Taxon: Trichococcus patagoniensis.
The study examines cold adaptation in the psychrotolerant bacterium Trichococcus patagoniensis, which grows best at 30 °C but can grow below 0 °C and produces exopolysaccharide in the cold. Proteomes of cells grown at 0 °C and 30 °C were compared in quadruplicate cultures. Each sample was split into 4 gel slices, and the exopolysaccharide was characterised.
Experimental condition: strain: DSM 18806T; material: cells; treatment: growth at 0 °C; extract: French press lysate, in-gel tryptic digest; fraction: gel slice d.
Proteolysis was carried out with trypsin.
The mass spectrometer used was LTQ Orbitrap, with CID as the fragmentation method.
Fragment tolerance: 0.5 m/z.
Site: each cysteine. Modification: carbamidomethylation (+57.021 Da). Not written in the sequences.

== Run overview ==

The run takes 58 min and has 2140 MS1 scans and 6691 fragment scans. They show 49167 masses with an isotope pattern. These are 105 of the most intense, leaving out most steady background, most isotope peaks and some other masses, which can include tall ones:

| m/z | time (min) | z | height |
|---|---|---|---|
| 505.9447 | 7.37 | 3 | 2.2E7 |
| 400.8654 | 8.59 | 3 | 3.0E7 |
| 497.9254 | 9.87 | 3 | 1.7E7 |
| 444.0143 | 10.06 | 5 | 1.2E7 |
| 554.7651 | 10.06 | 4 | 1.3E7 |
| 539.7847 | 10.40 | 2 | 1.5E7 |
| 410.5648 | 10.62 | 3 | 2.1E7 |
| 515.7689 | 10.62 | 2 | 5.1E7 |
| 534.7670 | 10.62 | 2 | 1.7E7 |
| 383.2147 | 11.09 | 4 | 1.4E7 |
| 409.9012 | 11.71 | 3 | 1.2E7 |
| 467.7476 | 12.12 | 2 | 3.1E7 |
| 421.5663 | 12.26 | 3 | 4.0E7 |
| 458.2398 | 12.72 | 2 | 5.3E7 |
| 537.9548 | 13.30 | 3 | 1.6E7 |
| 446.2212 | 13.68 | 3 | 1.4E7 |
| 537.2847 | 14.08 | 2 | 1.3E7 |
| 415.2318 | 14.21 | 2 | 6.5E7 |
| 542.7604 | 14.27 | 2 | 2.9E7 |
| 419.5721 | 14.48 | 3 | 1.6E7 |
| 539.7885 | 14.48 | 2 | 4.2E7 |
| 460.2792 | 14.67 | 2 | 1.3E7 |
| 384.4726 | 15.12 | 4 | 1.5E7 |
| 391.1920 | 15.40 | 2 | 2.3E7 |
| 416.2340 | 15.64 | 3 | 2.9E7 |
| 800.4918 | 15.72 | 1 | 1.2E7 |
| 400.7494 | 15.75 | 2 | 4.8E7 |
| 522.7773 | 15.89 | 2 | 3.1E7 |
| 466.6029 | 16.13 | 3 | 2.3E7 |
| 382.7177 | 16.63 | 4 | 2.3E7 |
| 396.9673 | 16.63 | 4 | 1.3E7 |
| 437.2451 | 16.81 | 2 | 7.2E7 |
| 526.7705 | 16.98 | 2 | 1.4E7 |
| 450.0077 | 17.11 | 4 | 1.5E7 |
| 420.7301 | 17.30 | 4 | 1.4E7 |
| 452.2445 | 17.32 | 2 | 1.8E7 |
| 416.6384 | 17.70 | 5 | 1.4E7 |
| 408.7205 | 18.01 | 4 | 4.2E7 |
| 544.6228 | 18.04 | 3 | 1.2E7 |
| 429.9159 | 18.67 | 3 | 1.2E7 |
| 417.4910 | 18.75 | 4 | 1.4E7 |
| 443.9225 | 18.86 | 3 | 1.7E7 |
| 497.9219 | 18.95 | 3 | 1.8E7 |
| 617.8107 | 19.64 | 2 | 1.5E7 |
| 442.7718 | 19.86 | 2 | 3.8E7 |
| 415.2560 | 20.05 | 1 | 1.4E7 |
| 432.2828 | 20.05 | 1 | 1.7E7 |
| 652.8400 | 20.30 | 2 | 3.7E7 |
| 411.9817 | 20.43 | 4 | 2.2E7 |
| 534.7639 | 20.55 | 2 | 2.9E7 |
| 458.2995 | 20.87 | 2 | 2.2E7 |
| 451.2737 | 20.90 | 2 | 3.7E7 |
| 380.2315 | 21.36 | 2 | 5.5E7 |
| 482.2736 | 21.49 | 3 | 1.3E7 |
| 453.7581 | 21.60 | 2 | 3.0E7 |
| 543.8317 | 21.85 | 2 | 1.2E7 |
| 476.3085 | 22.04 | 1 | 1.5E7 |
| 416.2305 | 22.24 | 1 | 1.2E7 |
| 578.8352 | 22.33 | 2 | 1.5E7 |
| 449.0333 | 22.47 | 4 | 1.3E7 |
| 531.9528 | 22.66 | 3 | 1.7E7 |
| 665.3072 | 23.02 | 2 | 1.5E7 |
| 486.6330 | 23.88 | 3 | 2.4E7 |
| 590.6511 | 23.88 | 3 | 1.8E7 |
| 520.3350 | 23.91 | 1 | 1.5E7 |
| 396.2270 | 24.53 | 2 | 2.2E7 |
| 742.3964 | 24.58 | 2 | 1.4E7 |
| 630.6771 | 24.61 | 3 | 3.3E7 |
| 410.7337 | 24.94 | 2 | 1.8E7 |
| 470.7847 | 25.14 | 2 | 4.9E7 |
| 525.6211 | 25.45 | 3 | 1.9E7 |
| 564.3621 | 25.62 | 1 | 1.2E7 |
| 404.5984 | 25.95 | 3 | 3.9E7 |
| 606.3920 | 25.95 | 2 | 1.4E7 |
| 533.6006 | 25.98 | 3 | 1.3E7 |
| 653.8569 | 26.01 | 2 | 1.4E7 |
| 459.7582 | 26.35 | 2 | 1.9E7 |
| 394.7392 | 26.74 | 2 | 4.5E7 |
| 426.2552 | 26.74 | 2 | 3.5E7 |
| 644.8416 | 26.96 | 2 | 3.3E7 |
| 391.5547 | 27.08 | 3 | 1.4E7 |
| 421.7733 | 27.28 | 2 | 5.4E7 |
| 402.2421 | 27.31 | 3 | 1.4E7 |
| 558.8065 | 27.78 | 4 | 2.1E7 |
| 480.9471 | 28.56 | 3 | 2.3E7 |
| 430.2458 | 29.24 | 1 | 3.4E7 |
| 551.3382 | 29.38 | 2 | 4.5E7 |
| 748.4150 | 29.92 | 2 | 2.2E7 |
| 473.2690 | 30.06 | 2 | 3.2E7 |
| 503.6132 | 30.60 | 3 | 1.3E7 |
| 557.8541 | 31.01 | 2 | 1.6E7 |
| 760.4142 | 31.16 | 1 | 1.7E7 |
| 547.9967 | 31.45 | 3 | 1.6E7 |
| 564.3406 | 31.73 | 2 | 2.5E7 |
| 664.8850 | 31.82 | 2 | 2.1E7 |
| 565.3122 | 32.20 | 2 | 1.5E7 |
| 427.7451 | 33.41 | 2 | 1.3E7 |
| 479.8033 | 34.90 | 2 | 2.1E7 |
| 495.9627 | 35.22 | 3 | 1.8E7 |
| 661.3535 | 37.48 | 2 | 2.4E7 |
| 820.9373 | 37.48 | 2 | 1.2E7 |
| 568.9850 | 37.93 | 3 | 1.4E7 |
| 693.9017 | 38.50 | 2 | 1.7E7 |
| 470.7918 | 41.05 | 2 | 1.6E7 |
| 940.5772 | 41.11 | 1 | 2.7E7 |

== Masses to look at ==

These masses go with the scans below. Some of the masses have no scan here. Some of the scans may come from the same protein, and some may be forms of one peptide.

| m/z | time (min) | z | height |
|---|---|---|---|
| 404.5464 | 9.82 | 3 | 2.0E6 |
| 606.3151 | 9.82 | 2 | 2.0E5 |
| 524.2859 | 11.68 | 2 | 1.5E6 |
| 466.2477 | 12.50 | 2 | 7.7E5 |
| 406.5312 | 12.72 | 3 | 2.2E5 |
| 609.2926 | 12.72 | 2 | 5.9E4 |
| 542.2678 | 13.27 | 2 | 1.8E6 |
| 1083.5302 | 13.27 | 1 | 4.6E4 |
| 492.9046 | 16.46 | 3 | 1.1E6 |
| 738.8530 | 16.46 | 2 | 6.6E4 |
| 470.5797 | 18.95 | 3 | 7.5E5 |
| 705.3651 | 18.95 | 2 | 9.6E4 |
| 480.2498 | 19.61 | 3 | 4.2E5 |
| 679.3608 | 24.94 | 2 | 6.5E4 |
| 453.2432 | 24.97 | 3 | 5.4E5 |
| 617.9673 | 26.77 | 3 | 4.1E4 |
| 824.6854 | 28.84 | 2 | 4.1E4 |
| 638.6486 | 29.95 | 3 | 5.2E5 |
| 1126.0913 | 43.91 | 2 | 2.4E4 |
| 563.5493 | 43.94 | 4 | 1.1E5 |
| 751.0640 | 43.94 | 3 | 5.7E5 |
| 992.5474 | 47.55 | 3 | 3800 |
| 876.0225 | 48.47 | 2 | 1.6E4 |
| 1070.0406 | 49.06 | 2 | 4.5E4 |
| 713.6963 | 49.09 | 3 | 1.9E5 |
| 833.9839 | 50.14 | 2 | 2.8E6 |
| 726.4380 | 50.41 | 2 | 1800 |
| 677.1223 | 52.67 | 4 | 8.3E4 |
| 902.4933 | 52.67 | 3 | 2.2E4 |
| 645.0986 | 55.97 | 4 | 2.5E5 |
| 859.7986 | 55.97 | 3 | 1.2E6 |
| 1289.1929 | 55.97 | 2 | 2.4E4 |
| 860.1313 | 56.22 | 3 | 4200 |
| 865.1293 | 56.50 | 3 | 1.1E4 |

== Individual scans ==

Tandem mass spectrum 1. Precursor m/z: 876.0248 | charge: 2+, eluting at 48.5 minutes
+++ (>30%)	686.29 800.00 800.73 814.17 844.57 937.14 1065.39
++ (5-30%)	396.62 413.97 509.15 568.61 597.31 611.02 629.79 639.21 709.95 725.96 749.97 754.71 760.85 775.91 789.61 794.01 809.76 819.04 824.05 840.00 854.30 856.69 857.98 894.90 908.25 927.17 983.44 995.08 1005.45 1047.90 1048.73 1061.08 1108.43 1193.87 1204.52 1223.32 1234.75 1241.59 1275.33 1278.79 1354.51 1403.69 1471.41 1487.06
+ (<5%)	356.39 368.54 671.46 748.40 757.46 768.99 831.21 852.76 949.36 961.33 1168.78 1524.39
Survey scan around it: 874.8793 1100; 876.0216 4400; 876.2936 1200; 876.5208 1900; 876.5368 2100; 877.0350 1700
Ranking:
1. ILGIIEANLKPLQTLD (99%)
Source protein: Cytidylate kinase (cmk, A0A2T5ILL2)
Fragment ions:
ion	m/z
a6	611.02
b6	639.21
y6	686.29
b7	709.95
y7	814.17
y15^2+	819.04
b8	824.05
y8	927.17
b9	937.14
b10	1065.39
y11-H2O	1223.32
y11	1241.59
b12	1275.33
y12	1354.51
b13	1403.69
y14	1524.39

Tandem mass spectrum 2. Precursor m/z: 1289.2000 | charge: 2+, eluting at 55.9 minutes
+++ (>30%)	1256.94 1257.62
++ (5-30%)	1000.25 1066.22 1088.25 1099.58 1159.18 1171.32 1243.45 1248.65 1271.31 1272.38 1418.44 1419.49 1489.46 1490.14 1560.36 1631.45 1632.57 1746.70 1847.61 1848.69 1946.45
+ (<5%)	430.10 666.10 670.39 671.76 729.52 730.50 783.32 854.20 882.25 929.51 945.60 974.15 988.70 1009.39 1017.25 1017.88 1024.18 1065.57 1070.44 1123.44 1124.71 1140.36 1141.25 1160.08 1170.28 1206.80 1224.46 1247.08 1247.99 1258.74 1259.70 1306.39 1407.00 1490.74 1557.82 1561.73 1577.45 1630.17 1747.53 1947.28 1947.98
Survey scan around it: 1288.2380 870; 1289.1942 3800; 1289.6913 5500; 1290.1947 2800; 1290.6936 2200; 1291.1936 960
Ranking:
1. M[Oxidation]LADLAVTDAAAFTAVAEQAKAALAK (99%)
Source protein: Large ribosomal subunit protein bL20 (rplT, A0A2T5IQY7)
Fragment ions:
ion	m/z
y10	1000.25
y21^2+	1009.39
b10	1017.25
y22^2+	1066.22
b11	1088.25
y23^2+	1123.44
b12-H2O	1141.25
b12	1159.18
b12 isotope	1160.08
y12	1170.28
y13	1271.31
y13 isotope	1272.38
b13	1306.39
y14	1418.44
y14 isotope	1419.49
y15	1489.46
b16	1577.45
y17	1631.45
y17 isotope	1632.57
y18	1746.70
y18 isotope	1747.53
y19	1847.61
y19 isotope	1848.69

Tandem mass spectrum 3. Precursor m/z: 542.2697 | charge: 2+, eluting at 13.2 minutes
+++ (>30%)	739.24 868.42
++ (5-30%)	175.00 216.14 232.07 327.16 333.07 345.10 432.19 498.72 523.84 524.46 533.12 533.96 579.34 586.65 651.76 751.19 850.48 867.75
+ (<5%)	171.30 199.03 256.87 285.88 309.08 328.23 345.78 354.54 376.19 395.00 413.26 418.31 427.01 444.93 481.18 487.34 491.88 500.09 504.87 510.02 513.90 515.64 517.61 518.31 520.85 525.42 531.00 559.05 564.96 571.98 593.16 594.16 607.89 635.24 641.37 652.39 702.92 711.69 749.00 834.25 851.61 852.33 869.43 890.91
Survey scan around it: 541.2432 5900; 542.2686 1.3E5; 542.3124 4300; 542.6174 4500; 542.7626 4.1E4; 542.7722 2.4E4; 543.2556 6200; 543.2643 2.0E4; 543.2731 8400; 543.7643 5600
Ranking:
1. SKECFVTGR (99%)
Source protein: Large ribosomal subunit protein bL28 (rpmB, A0A2T5IAH3)
Fragment ions:
ion	m/z
y1	175.00
b2-NH3	199.03
b2	216.14
y2	232.07
b3-H2O	327.16
y3	333.07
b3	345.10
y4	432.19
y8^2+	498.72
parent-H2O^2+	533.12
y5	579.34
b5-NH3	635.24
y6	739.24
b6	751.19
b7-H2O	834.25
b7	852.33
y7	868.42
y7 isotope	869.43

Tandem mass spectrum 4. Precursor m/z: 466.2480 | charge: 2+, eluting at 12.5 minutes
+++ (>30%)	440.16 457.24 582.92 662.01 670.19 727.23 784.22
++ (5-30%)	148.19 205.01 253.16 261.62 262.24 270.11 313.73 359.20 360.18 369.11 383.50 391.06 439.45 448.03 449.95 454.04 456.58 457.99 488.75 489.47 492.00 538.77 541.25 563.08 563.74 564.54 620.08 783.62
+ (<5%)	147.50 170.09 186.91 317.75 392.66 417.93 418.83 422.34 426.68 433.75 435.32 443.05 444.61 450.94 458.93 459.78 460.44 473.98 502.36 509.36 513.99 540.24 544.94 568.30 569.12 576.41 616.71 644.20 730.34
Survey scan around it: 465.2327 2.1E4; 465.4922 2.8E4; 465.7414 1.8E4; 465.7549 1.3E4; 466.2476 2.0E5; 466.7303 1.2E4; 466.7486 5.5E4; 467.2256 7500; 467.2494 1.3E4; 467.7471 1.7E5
Ranking:
1. IRVATEGGE (99%)
Source protein: Oligopeptide transport system permease protein (C8U37_10835, A0A2T5IKW4)
Fragment ions:
ion	m/z
y1	148.19
y2-H2O	186.91
y2	205.01
b2-NH3	253.16
b2	270.11
b3	369.11
y4	391.06
b4	440.16
parent-H2O^2+	457.24
y5-H2O	473.98
y5	492.00
b5	541.25
y6	563.08
y7-H2O	644.20
y7	662.01
b6	670.19
b7	727.23
b8	784.22

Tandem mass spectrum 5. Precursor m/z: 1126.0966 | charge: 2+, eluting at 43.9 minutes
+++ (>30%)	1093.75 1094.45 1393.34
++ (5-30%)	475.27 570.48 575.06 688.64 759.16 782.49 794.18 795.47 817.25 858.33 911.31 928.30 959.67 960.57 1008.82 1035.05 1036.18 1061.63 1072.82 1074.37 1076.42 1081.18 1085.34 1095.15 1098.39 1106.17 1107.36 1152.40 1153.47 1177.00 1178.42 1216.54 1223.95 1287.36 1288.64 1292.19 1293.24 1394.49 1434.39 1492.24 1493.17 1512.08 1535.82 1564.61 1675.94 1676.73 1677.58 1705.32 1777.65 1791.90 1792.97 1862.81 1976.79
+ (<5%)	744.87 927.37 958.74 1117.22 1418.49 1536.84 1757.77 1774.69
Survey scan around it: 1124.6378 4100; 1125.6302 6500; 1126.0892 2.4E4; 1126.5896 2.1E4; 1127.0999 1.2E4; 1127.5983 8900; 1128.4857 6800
Ranking:
1. KM[Oxidation]LADLAVTDAAAFTAVAEQAK (99%)
Source protein: Large ribosomal subunit protein bL20 (rplT, A0A2T5IQY7)
Fragment ions:
ion	m/z
y4	475.27
b5	575.06
b7	759.16
y16^2+	782.49
y8	817.25
b8	858.33
y10	1035.05
y10 isotope	1036.18
b10	1074.37
b12	1216.54
b13	1287.36
y13	1292.19
y13 isotope	1293.24
y14	1393.34
y14 isotope	1394.49
b14	1434.39
b15	1535.82
b15 isotope	1536.84
y17	1676.73
y17 isotope	1677.58
y18-NH3	1774.69
y18	1791.90
y18 isotope	1792.97
y19	1862.81

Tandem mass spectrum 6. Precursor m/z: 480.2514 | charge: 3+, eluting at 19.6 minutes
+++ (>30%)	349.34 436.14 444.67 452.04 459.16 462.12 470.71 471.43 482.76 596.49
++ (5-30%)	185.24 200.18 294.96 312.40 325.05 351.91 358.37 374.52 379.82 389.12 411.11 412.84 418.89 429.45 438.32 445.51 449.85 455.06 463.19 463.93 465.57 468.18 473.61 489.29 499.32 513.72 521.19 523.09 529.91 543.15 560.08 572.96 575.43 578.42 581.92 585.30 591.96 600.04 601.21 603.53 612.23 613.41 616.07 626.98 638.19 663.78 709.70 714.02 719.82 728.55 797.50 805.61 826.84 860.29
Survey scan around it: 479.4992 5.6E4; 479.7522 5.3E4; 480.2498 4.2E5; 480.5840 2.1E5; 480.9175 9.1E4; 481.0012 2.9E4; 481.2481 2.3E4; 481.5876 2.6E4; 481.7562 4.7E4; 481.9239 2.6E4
Ranking: unknown

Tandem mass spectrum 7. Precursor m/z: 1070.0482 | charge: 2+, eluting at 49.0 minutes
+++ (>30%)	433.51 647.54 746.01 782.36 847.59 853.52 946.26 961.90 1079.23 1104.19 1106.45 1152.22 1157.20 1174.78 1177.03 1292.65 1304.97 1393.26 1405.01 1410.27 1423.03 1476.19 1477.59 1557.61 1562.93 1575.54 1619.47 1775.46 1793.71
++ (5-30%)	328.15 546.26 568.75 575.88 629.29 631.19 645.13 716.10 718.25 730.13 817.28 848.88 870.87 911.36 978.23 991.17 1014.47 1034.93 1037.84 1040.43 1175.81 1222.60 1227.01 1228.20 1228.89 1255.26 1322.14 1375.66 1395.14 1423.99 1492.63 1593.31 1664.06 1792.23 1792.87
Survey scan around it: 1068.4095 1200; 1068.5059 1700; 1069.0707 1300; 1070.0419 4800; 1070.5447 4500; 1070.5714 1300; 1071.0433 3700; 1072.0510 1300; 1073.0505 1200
Compared with scan 5, this peptide measures about 112.10 Da lighter. The peaks in common include that scan's y8, y13, y14 and y16^2+. Shifted by that mass: scan 5's b8 to 746.01 (b7 here), b12 to 1104.19 (b11 here).
Ranking:
1. M[Dioxidation]LADLAVTDAAAFTAVAEQAK (85%)
Source protein: Large ribosomal subunit protein bL20 (rplT, A0A2T5IQY7)
Fragment ions:
ion	m/z
y3-H2O	328.15
y5	546.26
b6-H2O	629.29
y6	645.13
y7	716.10
a7	718.25
b7	746.01
y16^2+	782.36
y8	817.28
b11	1104.19
y11	1106.45
y13	1292.65
y14-H2O	1375.66
y14	1393.26
y15	1492.63
b18	1793.71

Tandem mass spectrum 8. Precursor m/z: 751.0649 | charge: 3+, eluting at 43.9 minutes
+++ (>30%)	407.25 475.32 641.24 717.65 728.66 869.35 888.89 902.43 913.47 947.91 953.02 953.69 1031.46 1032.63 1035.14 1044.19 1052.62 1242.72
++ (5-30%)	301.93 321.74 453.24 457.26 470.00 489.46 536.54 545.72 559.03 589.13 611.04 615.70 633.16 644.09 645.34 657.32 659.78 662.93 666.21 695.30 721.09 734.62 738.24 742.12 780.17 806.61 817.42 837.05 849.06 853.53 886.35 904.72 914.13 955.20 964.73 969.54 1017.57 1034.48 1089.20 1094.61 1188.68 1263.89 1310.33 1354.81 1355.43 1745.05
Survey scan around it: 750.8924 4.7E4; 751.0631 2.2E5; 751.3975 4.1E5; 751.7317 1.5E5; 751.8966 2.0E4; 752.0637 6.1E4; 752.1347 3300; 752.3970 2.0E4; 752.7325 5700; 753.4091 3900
Ranking:
1. KM[Oxidation]LADLAVTDAAAFTAVAEQAK (90%)
Source protein: Large ribosomal subunit protein bL20 (rplT, A0A2T5IQY7)
Fragment ions:
ion	m/z
y4-H2O	457.26
y4	475.32
y12^2+	589.13
b14^2+	717.65
y8	817.42
b17^2+	853.53
b18^2+	888.89
b19^2+	953.69
y9	964.73
b20^2+ or y10-H2O	1017.57
b21-H2O^2+	1044.19

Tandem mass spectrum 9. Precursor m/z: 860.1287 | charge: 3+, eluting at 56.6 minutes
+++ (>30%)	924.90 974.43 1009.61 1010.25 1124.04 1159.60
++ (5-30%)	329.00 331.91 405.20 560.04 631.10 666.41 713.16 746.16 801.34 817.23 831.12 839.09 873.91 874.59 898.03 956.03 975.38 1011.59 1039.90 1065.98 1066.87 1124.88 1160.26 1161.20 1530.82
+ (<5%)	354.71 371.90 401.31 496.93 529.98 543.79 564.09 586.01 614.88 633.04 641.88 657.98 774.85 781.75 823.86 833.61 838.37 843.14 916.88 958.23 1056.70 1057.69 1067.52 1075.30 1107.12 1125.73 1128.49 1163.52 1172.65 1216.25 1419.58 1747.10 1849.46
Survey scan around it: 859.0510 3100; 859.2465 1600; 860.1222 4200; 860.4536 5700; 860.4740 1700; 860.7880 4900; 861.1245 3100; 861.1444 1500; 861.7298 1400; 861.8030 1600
Ranking:
1. M[Oxidation]LADLAVTDAAAFTAVAEQ[Deamidated]AKAALAK (90%)
Source protein: Large ribosomal subunit protein bL20 (rplT, A0A2T5IQY7)
Fragment ions:
ion	m/z
b3	331.91
b5	560.04
b6	631.10
y8	801.34
y17^2+	817.23
b8	831.12
y18^2+	874.59
y19^2+	924.90
y20^2+	974.43
y21^2+	1010.25
y23^2+	1124.04
y24^2+	1159.60
y14	1419.58

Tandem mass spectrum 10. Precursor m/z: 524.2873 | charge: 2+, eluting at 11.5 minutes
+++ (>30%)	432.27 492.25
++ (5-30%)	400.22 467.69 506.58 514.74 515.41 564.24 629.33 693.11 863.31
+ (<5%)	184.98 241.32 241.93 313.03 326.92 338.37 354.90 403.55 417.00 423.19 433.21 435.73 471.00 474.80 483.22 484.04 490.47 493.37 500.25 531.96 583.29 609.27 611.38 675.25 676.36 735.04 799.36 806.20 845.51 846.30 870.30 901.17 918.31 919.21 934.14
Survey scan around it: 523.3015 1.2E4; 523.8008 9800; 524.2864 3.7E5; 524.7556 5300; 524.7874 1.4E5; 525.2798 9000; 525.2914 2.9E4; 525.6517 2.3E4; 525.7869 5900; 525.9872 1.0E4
Ranking:
1. LAGIEM[Oxidation]NRK (99%)
Source protein: Large ribosomal subunit protein bL20 (rplT, A0A2T5IQY7)
Fragment ions:
ion	m/z
b2	184.98
b3	241.93
b4	354.90
y3	417.00
y7^2+	432.27
y8^2+	467.69
parent-H2O^2+	515.41
y4	564.24
y5-H2O	675.25
y5	693.11
y6	806.20
y7	863.31
b8	901.17

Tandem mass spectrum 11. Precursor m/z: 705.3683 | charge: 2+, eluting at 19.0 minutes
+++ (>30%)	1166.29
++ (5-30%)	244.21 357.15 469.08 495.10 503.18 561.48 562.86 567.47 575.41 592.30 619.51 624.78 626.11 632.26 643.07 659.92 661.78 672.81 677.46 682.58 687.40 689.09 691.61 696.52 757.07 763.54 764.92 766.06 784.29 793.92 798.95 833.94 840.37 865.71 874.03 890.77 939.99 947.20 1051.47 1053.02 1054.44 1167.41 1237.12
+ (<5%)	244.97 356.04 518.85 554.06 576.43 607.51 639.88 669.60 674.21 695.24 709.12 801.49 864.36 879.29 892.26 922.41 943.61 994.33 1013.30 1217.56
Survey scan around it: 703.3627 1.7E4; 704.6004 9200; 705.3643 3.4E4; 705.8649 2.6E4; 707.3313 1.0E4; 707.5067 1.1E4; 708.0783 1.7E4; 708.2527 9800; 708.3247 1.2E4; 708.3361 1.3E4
Ranking:
1. TADACGAHGVIIPK (99%)
Source protein: 23S rRNA (Guanosine2251-2'-O)-methyltransferase (C8U37_11167, A0A2T5IJJ1)
Fragment ions:
ion	m/z
y2	244.21
y3	357.15
y12^2+	619.51
parent-H2O^2+	696.52
y7	763.54
b8-H2O	766.06
b8	784.29
b10-H2O	922.41
y10	1051.47
b12	1166.29
b12 isotope	1167.41

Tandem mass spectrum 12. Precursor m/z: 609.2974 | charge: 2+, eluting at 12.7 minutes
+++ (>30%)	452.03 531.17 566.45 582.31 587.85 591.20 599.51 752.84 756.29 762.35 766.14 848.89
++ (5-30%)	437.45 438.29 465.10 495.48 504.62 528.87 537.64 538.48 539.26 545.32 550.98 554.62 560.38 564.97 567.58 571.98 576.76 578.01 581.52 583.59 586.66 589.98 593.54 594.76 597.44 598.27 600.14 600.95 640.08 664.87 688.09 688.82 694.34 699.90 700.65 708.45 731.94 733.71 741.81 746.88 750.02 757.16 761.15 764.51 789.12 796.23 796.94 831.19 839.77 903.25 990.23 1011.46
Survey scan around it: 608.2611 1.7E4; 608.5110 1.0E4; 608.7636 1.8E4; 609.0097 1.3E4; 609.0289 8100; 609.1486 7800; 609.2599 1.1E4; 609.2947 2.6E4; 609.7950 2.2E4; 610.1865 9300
Ranking:
1. GVASHGMICSAK (99%)
Source protein: tRNA-binding protein (C8U37_10147, A0A2T5IQW1)
Fragment ions:
ion	m/z
b5	452.03
y4	465.10
y10^2+	531.17
y5	578.01
parent-H2O^2+	600.14
b7	640.08
y7	766.14
y8	903.25
y9	990.23

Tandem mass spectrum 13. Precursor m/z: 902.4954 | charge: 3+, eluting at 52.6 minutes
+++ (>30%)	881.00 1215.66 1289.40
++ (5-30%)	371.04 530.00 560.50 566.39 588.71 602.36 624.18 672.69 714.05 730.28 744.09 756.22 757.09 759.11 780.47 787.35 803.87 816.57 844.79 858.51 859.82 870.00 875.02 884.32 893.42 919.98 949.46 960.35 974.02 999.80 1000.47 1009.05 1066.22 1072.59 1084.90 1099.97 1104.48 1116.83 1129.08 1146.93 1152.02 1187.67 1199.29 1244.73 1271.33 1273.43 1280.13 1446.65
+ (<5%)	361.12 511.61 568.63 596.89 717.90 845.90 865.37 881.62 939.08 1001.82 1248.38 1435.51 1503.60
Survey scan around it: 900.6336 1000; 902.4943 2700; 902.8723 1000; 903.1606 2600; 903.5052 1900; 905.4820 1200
Ranking:
1. KM[Oxidation]LADLAVTDAAAFTAVAEQAKAALAK (99%)
Source protein: Large ribosomal subunit protein bL20 (rplT, A0A2T5IQY7)
Fragment ions:
ion	m/z
a3	361.12
b14^2+	717.90
b7 or b15-H2O^2+	759.11
b16^2+	803.87
y17^2+	816.57
b8	858.51
y26^3+	859.82
y20^2+	974.02
y10	1000.47
y22^2+	1066.22
b22^2+	1116.83
y25^2+	1215.66
b25^2+	1244.73
b26^2+ or y26-H2O^2+	1280.13
y26^2+	1289.40

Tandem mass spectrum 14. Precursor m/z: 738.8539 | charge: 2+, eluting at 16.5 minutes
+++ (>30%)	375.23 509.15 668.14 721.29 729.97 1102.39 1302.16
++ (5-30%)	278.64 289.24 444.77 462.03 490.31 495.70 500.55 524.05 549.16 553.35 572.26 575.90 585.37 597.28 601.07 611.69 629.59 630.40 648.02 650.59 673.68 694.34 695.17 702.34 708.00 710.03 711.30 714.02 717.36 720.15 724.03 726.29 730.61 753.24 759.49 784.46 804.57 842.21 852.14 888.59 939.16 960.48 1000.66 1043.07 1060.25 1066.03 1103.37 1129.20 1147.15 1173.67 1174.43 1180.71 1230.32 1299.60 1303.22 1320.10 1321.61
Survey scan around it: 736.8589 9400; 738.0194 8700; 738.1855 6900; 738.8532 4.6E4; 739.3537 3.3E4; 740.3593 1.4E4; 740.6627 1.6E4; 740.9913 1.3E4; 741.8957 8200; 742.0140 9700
Ranking:
1. AASTEEELRDAER (99%)
Source protein: Ribosomal RNA small subunit methyltransferase G (rsmG, A0A2T5IID8)
Fragment ions:
ion	m/z
y3	375.23
y7^2+	444.77
y4	490.31
y8^2+	509.15
y11^2+	668.14
y12-H2O^2+	694.34
parent-H2O^2+	729.97
y6	759.49
y7	888.59
b10	1102.39
b10 isotope	1103.37
b11	1173.67

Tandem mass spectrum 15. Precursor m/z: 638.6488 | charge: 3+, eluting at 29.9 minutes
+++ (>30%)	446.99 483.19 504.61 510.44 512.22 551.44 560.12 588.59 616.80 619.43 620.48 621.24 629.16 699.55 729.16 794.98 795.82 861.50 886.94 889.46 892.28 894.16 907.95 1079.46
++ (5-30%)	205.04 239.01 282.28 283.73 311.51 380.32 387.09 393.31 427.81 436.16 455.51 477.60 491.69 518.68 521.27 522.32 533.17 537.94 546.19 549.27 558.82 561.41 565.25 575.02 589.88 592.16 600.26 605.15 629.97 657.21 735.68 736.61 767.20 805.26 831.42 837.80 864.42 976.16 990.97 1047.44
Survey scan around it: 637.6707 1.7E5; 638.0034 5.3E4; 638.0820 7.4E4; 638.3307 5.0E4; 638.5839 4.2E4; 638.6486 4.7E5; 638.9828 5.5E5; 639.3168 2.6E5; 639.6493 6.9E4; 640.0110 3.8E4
Ranking:
1. MTFKEPASQVGQYGWGK (90%)
Source protein: S1 motif domain-containing protein (C8U37_10754, A0A2T5ILI3)
Fragment ions:
ion	m/z
a2	205.04
y4	446.99
b9^2+	510.44
y14^3+ or y9^2+	512.22
b10^2+	560.12
y15^3+	561.41
b11^2+	588.59
y5-H2O	592.16
y7	794.98
b7	805.26
b8 or y16^2+	892.28
y8	894.16

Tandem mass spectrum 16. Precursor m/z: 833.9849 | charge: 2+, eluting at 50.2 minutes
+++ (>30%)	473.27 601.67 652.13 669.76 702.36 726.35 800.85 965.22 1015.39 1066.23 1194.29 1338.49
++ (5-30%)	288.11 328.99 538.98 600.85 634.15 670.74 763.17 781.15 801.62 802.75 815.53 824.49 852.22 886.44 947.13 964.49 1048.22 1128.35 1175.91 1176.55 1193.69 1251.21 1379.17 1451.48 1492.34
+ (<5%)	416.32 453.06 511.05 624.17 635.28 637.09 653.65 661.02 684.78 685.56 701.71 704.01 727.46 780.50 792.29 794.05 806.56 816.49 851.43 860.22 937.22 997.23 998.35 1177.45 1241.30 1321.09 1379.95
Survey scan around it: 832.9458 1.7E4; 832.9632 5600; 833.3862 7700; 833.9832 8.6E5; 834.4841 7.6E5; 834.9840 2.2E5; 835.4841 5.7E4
Ranking:
1. SQLPLIEAITQGQLR (99%)
Source protein: Large ribosomal subunit protein bL19 (rplS, A0A2T5IAE0)
Fragment ions:
ion	m/z
y2	288.11
b3	328.99
y4	473.27
a5	511.05
b5	538.98
a6	624.17
b6-H2O	634.15
b6	652.13
y12^2+	669.76
y6	702.36
y13^2+	726.35
b7-H2O	763.17
b7	781.15
parent-H2O^2+	824.49
b8	852.22
y8	886.44
a9	937.22
b9	965.22
y9-H2O	997.23
y9-NH3	998.35
y9	1015.39
b10-H2O	1048.22
b10	1066.23
y10	1128.35
b11-H2O	1176.55
b11	1194.29
y11	1241.30
b12	1251.21
y12	1338.49
y13	1451.48
b14	1492.34

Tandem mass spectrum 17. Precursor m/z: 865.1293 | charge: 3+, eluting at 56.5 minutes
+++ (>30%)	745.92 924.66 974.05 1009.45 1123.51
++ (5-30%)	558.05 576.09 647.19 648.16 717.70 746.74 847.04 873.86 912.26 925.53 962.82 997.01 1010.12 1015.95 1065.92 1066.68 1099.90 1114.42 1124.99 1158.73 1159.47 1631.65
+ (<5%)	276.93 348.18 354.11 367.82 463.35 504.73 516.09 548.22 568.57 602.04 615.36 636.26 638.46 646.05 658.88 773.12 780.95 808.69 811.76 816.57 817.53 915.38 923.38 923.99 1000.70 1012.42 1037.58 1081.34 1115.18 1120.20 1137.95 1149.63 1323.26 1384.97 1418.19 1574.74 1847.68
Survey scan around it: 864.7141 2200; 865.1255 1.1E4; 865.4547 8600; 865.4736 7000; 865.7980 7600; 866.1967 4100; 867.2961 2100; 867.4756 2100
Ranking:
1. M[Dioxidation]LADLAVTDAAAFTAVAEQAKAALAK (40%)
Source protein: Large ribosomal subunit protein bL20 (rplT, A0A2T5IQY7), if the peptide is right
Fragment ions:
ion	m/z
b2	276.93
b3	348.18
b5-H2O	558.05
b5	576.09
y13^2+	636.26
b6	647.19
b6 isotope	648.16
y24^3+	773.12
y16^2+	780.95
y17^2+	816.57
y18^2+	873.86
y9-NH3	912.26
y19^2+	924.66
y20^2+	974.05
b20^2+	997.01
y21^2+	1009.45
y22^2+	1065.92
y23-H2O^2+	1114.42
y23^2+	1123.51
y24^2+	1158.73
y17	1631.65
y19	1847.68

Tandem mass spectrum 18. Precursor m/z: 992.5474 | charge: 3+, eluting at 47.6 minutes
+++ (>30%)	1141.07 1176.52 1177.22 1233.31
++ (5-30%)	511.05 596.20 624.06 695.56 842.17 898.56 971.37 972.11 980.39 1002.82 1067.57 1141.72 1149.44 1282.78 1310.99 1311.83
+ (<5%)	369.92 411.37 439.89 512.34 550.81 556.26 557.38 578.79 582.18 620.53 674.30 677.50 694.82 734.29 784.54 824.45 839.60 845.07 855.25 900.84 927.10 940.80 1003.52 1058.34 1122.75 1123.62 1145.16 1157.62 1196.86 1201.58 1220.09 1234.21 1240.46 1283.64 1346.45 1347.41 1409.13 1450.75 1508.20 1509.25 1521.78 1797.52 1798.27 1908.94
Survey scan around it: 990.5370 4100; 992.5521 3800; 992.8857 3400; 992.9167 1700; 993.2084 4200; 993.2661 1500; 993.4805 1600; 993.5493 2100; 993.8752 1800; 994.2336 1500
Ranking:
1. VAIAGVLAM[Oxidation]EPEVLVLDEPTAGLDPAGRR (90%)
Source protein: Energy-coupling factor transporter ATP-binding protein EcfA2 (C8U37_1142, A0A2T5IHF2)
Fragment ions:
ion	m/z
y3-H2O	369.92
b6	511.05
a7	596.20
b7	624.06
y14^2+	734.29
b9	842.17
y24^3+	855.25
y26^3+	898.56
b10	971.37
y19^2+	1002.82
y20^2+	1067.57
y21^2+	1141.07
y22^2+	1176.52
y23^2+	1233.31
y24^2+	1282.78
y25^2+	1310.99
y26^2+	1346.45

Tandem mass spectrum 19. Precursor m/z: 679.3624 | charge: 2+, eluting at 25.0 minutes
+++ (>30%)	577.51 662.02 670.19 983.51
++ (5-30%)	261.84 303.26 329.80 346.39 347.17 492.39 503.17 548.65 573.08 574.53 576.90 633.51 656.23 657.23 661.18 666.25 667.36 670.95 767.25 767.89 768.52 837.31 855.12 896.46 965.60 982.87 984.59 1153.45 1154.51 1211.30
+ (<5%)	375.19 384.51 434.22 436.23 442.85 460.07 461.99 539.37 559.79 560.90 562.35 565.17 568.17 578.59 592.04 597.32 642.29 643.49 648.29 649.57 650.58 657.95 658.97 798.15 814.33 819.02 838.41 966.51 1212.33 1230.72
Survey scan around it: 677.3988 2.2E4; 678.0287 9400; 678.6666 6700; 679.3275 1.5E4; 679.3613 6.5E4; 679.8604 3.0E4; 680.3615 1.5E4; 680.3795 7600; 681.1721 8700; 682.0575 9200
Ranking:
1. GFGISETYTVRK (99%)
Source protein: Large ribosomal subunit protein bL19 (rplS, A0A2T5IAE0)
Fragment ions:
ion	m/z
b3	261.84
y2	303.26
a4	347.17
a5	434.22
b5	461.99
y8^2+	492.39
y4	503.17
y9^2+	548.65
b6-H2O	573.08
y10^2+	577.51
y5-H2O	648.29
y5	666.25
y5 isotope	667.36
parent-H2O^2+	670.19
y6	767.25
b8-H2O	837.31
b8-H2O isotope	838.41
b8	855.12
y7	896.46
y8	983.51
y8 isotope	984.59
y10	1153.45
y10 isotope	1154.51
b11	1211.30
b11 isotope	1212.33

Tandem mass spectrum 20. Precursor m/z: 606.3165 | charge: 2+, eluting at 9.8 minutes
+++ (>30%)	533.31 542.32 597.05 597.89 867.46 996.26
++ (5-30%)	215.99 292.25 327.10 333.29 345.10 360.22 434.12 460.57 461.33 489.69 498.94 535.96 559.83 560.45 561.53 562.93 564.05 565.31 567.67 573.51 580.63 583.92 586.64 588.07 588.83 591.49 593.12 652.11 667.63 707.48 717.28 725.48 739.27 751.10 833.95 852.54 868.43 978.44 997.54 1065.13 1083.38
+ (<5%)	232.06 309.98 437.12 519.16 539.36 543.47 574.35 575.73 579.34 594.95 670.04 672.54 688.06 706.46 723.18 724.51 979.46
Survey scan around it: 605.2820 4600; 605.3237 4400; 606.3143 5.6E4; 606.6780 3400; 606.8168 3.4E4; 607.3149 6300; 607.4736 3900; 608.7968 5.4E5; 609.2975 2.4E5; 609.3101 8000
Relative to scan 3, the neutral mass is about 128.09 Da heavier. Recurring here: that scan's b2, b3, b6 and b7. Shifted by that mass: scan 3's y2 to 360.22 (y3 here), y3 to 461.33 (y4 here), y4 to 560.45 (y5 here), y5 to 707.48 (y6 here), y6 to 867.46 (y7 here).
Ranking:
1. SKECFVTGRK (99%)
Source protein: Large ribosomal subunit protein bL28 (rpmB, A0A2T5IAH3)
Fragment ions:
ion	m/z
b2	215.99
b3-H2O	327.10
b3	345.10
y3	360.22
y7^2+	434.12
y4	461.33
y8^2+	498.94
b9^2+	533.31
y5	560.45
y5 isotope	561.53
y9^2+	562.93
parent-H2O^2+	597.05
b5	652.11
y6	707.48
b6	751.10
b7	852.54
y7	867.46
y7 isotope	868.43
y8-H2O	978.44
y8	996.26

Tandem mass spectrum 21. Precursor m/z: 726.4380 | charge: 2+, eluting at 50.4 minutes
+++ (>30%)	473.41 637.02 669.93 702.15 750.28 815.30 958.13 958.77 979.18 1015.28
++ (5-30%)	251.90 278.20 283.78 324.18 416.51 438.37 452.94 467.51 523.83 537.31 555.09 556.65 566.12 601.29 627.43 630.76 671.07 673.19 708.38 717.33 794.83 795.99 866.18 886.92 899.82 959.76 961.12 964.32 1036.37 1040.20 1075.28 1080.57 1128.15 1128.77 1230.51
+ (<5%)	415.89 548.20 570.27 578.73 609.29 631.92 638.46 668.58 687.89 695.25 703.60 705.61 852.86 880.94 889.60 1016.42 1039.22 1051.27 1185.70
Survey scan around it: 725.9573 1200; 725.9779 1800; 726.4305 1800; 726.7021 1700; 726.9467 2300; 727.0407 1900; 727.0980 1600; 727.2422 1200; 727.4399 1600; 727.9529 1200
Compared with scan 16, this peptide measures about 215.09 Da lighter. Recurring here: scan 16's y4, y6, y9, y10 and y12^2+. Shifted by that mass: that scan's b5 to 324.18 (b3 here), b7 to 566.12 (b5 here), b8 to 637.02 (b6 here), b9 to 750.28 (b7 here), b11 to 979.18 (b9 here).
Ranking:
1. LPLIEAITQGQLR (99%)
Source protein: Large ribosomal subunit protein bL19 (rplS, A0A2T5IAE0)
Fragment ions:
ion	m/z
b3	324.18
y3	415.89
y4	473.41
b5-H2O	548.20
b5	566.12
y5	601.29
b6	637.02
y12^2+	669.93
y6	702.15
parent-H2O^2+	717.33
b7	750.28
y7	815.30
b9	979.18
y9	1015.28
y9 isotope	1016.42
b10	1036.37
y10	1128.15

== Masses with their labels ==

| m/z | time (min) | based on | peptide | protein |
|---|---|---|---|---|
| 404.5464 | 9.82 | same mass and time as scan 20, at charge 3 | SKECFVTGRK | rpmB |
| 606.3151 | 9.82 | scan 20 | SKECFVTGRK | rpmB |
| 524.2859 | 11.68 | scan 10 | LAGIEM[Oxidation]NRK | rplT |
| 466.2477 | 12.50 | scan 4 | IRVATEGGE | Oligopeptide transport system permease protein (A0A2T5IKW4) |
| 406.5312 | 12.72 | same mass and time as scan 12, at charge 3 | GVASHGMICSAK | tRNA-binding protein (A0A2T5IQW1) |
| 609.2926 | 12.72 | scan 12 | GVASHGMICSAK | tRNA-binding protein (A0A2T5IQW1) |
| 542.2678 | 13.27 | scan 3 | SKECFVTGR | rpmB |
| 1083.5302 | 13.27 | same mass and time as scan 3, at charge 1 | SKECFVTGR | rpmB |
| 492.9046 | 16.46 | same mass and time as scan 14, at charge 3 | AASTEEELRDAER | rsmG |
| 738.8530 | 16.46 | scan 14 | AASTEEELRDAER | rsmG |
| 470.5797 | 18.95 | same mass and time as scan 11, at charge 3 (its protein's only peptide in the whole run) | TADACGAHGVIIPK | 23S rRNA (Guanosine2251-2'-O)-methyltransferase (A0A2T5IJJ1) (rests on one peptide) |
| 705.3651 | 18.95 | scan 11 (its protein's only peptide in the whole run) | TADACGAHGVIIPK | 23S rRNA (Guanosine2251-2'-O)-methyltransferase (A0A2T5IJJ1) (rests on one peptide) |
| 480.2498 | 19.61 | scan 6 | not assigned | - |
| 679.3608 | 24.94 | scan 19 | GFGISETYTVRK | rplS |
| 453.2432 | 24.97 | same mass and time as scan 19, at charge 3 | GFGISETYTVRK | rplS |
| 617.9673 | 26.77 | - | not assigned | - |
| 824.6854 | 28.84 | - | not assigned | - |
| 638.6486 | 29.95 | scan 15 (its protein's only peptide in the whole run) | MTFKEPASQVGQYGWGK | S1 motif domain-containing protein (A0A2T5ILI3) (rests on one peptide) |
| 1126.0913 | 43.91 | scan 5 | KM[Oxidation]LADLAVTDAAAFTAVAEQAK | rplT |
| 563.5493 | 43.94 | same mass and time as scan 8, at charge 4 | KM[Oxidation]LADLAVTDAAAFTAVAEQAK | rplT |
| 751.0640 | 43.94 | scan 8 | KM[Oxidation]LADLAVTDAAAFTAVAEQAK | rplT |
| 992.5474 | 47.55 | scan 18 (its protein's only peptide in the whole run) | VAIAGVLAM[Oxidation]EPEVLVLDEPTAGLDPAGRR | Energy-coupling factor transporter ATP-binding protein EcfA2 (A0A2T5IHF2) (rests on one peptide) |
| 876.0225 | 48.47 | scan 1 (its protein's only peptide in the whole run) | ILGIIEANLKPLQTLD | cmk (rests on one peptide) |
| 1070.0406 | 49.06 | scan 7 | M[Dioxidation]LADLAVTDAAAFTAVAEQAK | rplT |
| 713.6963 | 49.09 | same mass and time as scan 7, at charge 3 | M[Dioxidation]LADLAVTDAAAFTAVAEQAK | rplT |
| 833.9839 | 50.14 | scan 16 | SQLPLIEAITQGQLR | rplS |
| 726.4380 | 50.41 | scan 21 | LPLIEAITQGQLR | rplS |
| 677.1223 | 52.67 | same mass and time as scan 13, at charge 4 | KM[Oxidation]LADLAVTDAAAFTAVAEQAKAALAK | rplT |
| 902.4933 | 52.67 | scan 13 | KM[Oxidation]LADLAVTDAAAFTAVAEQAKAALAK | rplT |
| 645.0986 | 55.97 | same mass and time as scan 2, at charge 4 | M[Oxidation]LADLAVTDAAAFTAVAEQAKAALAK | rplT |
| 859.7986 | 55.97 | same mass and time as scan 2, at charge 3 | M[Oxidation]LADLAVTDAAAFTAVAEQAKAALAK | rplT |
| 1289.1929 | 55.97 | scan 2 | M[Oxidation]LADLAVTDAAAFTAVAEQAKAALAK | rplT |
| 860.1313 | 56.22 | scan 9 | M[Oxidation]LADLAVTDAAAFTAVAEQ[Deamidated]AKAALAK | rplT |
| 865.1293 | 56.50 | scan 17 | M[Dioxidation]LADLAVTDAAAFTAVAEQAKAALAK (only a guess) | rplT, if the peptide is right |

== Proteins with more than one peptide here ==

- Scans 2, 5, 7, 8, 9, 10 and 13: 5 peptides of Large ribosomal subunit protein bL20 (rplT, A0A2T5IQY7). These scans cover residues 85-119 of its 119 residues. Scan 17 may belong here too.
- Scans 3 and 20: 2 peptides of Large ribosomal subunit protein bL28 (rpmB, A0A2T5IAH3). These scans cover residues 2-11 of its 62 residues.
- Scans 16, 19 and 21: 3 peptides of Large ribosomal subunit protein bL19 (rplS, A0A2T5IAE0). These scans cover residues 2-16 and 54-65 of its 117 residues.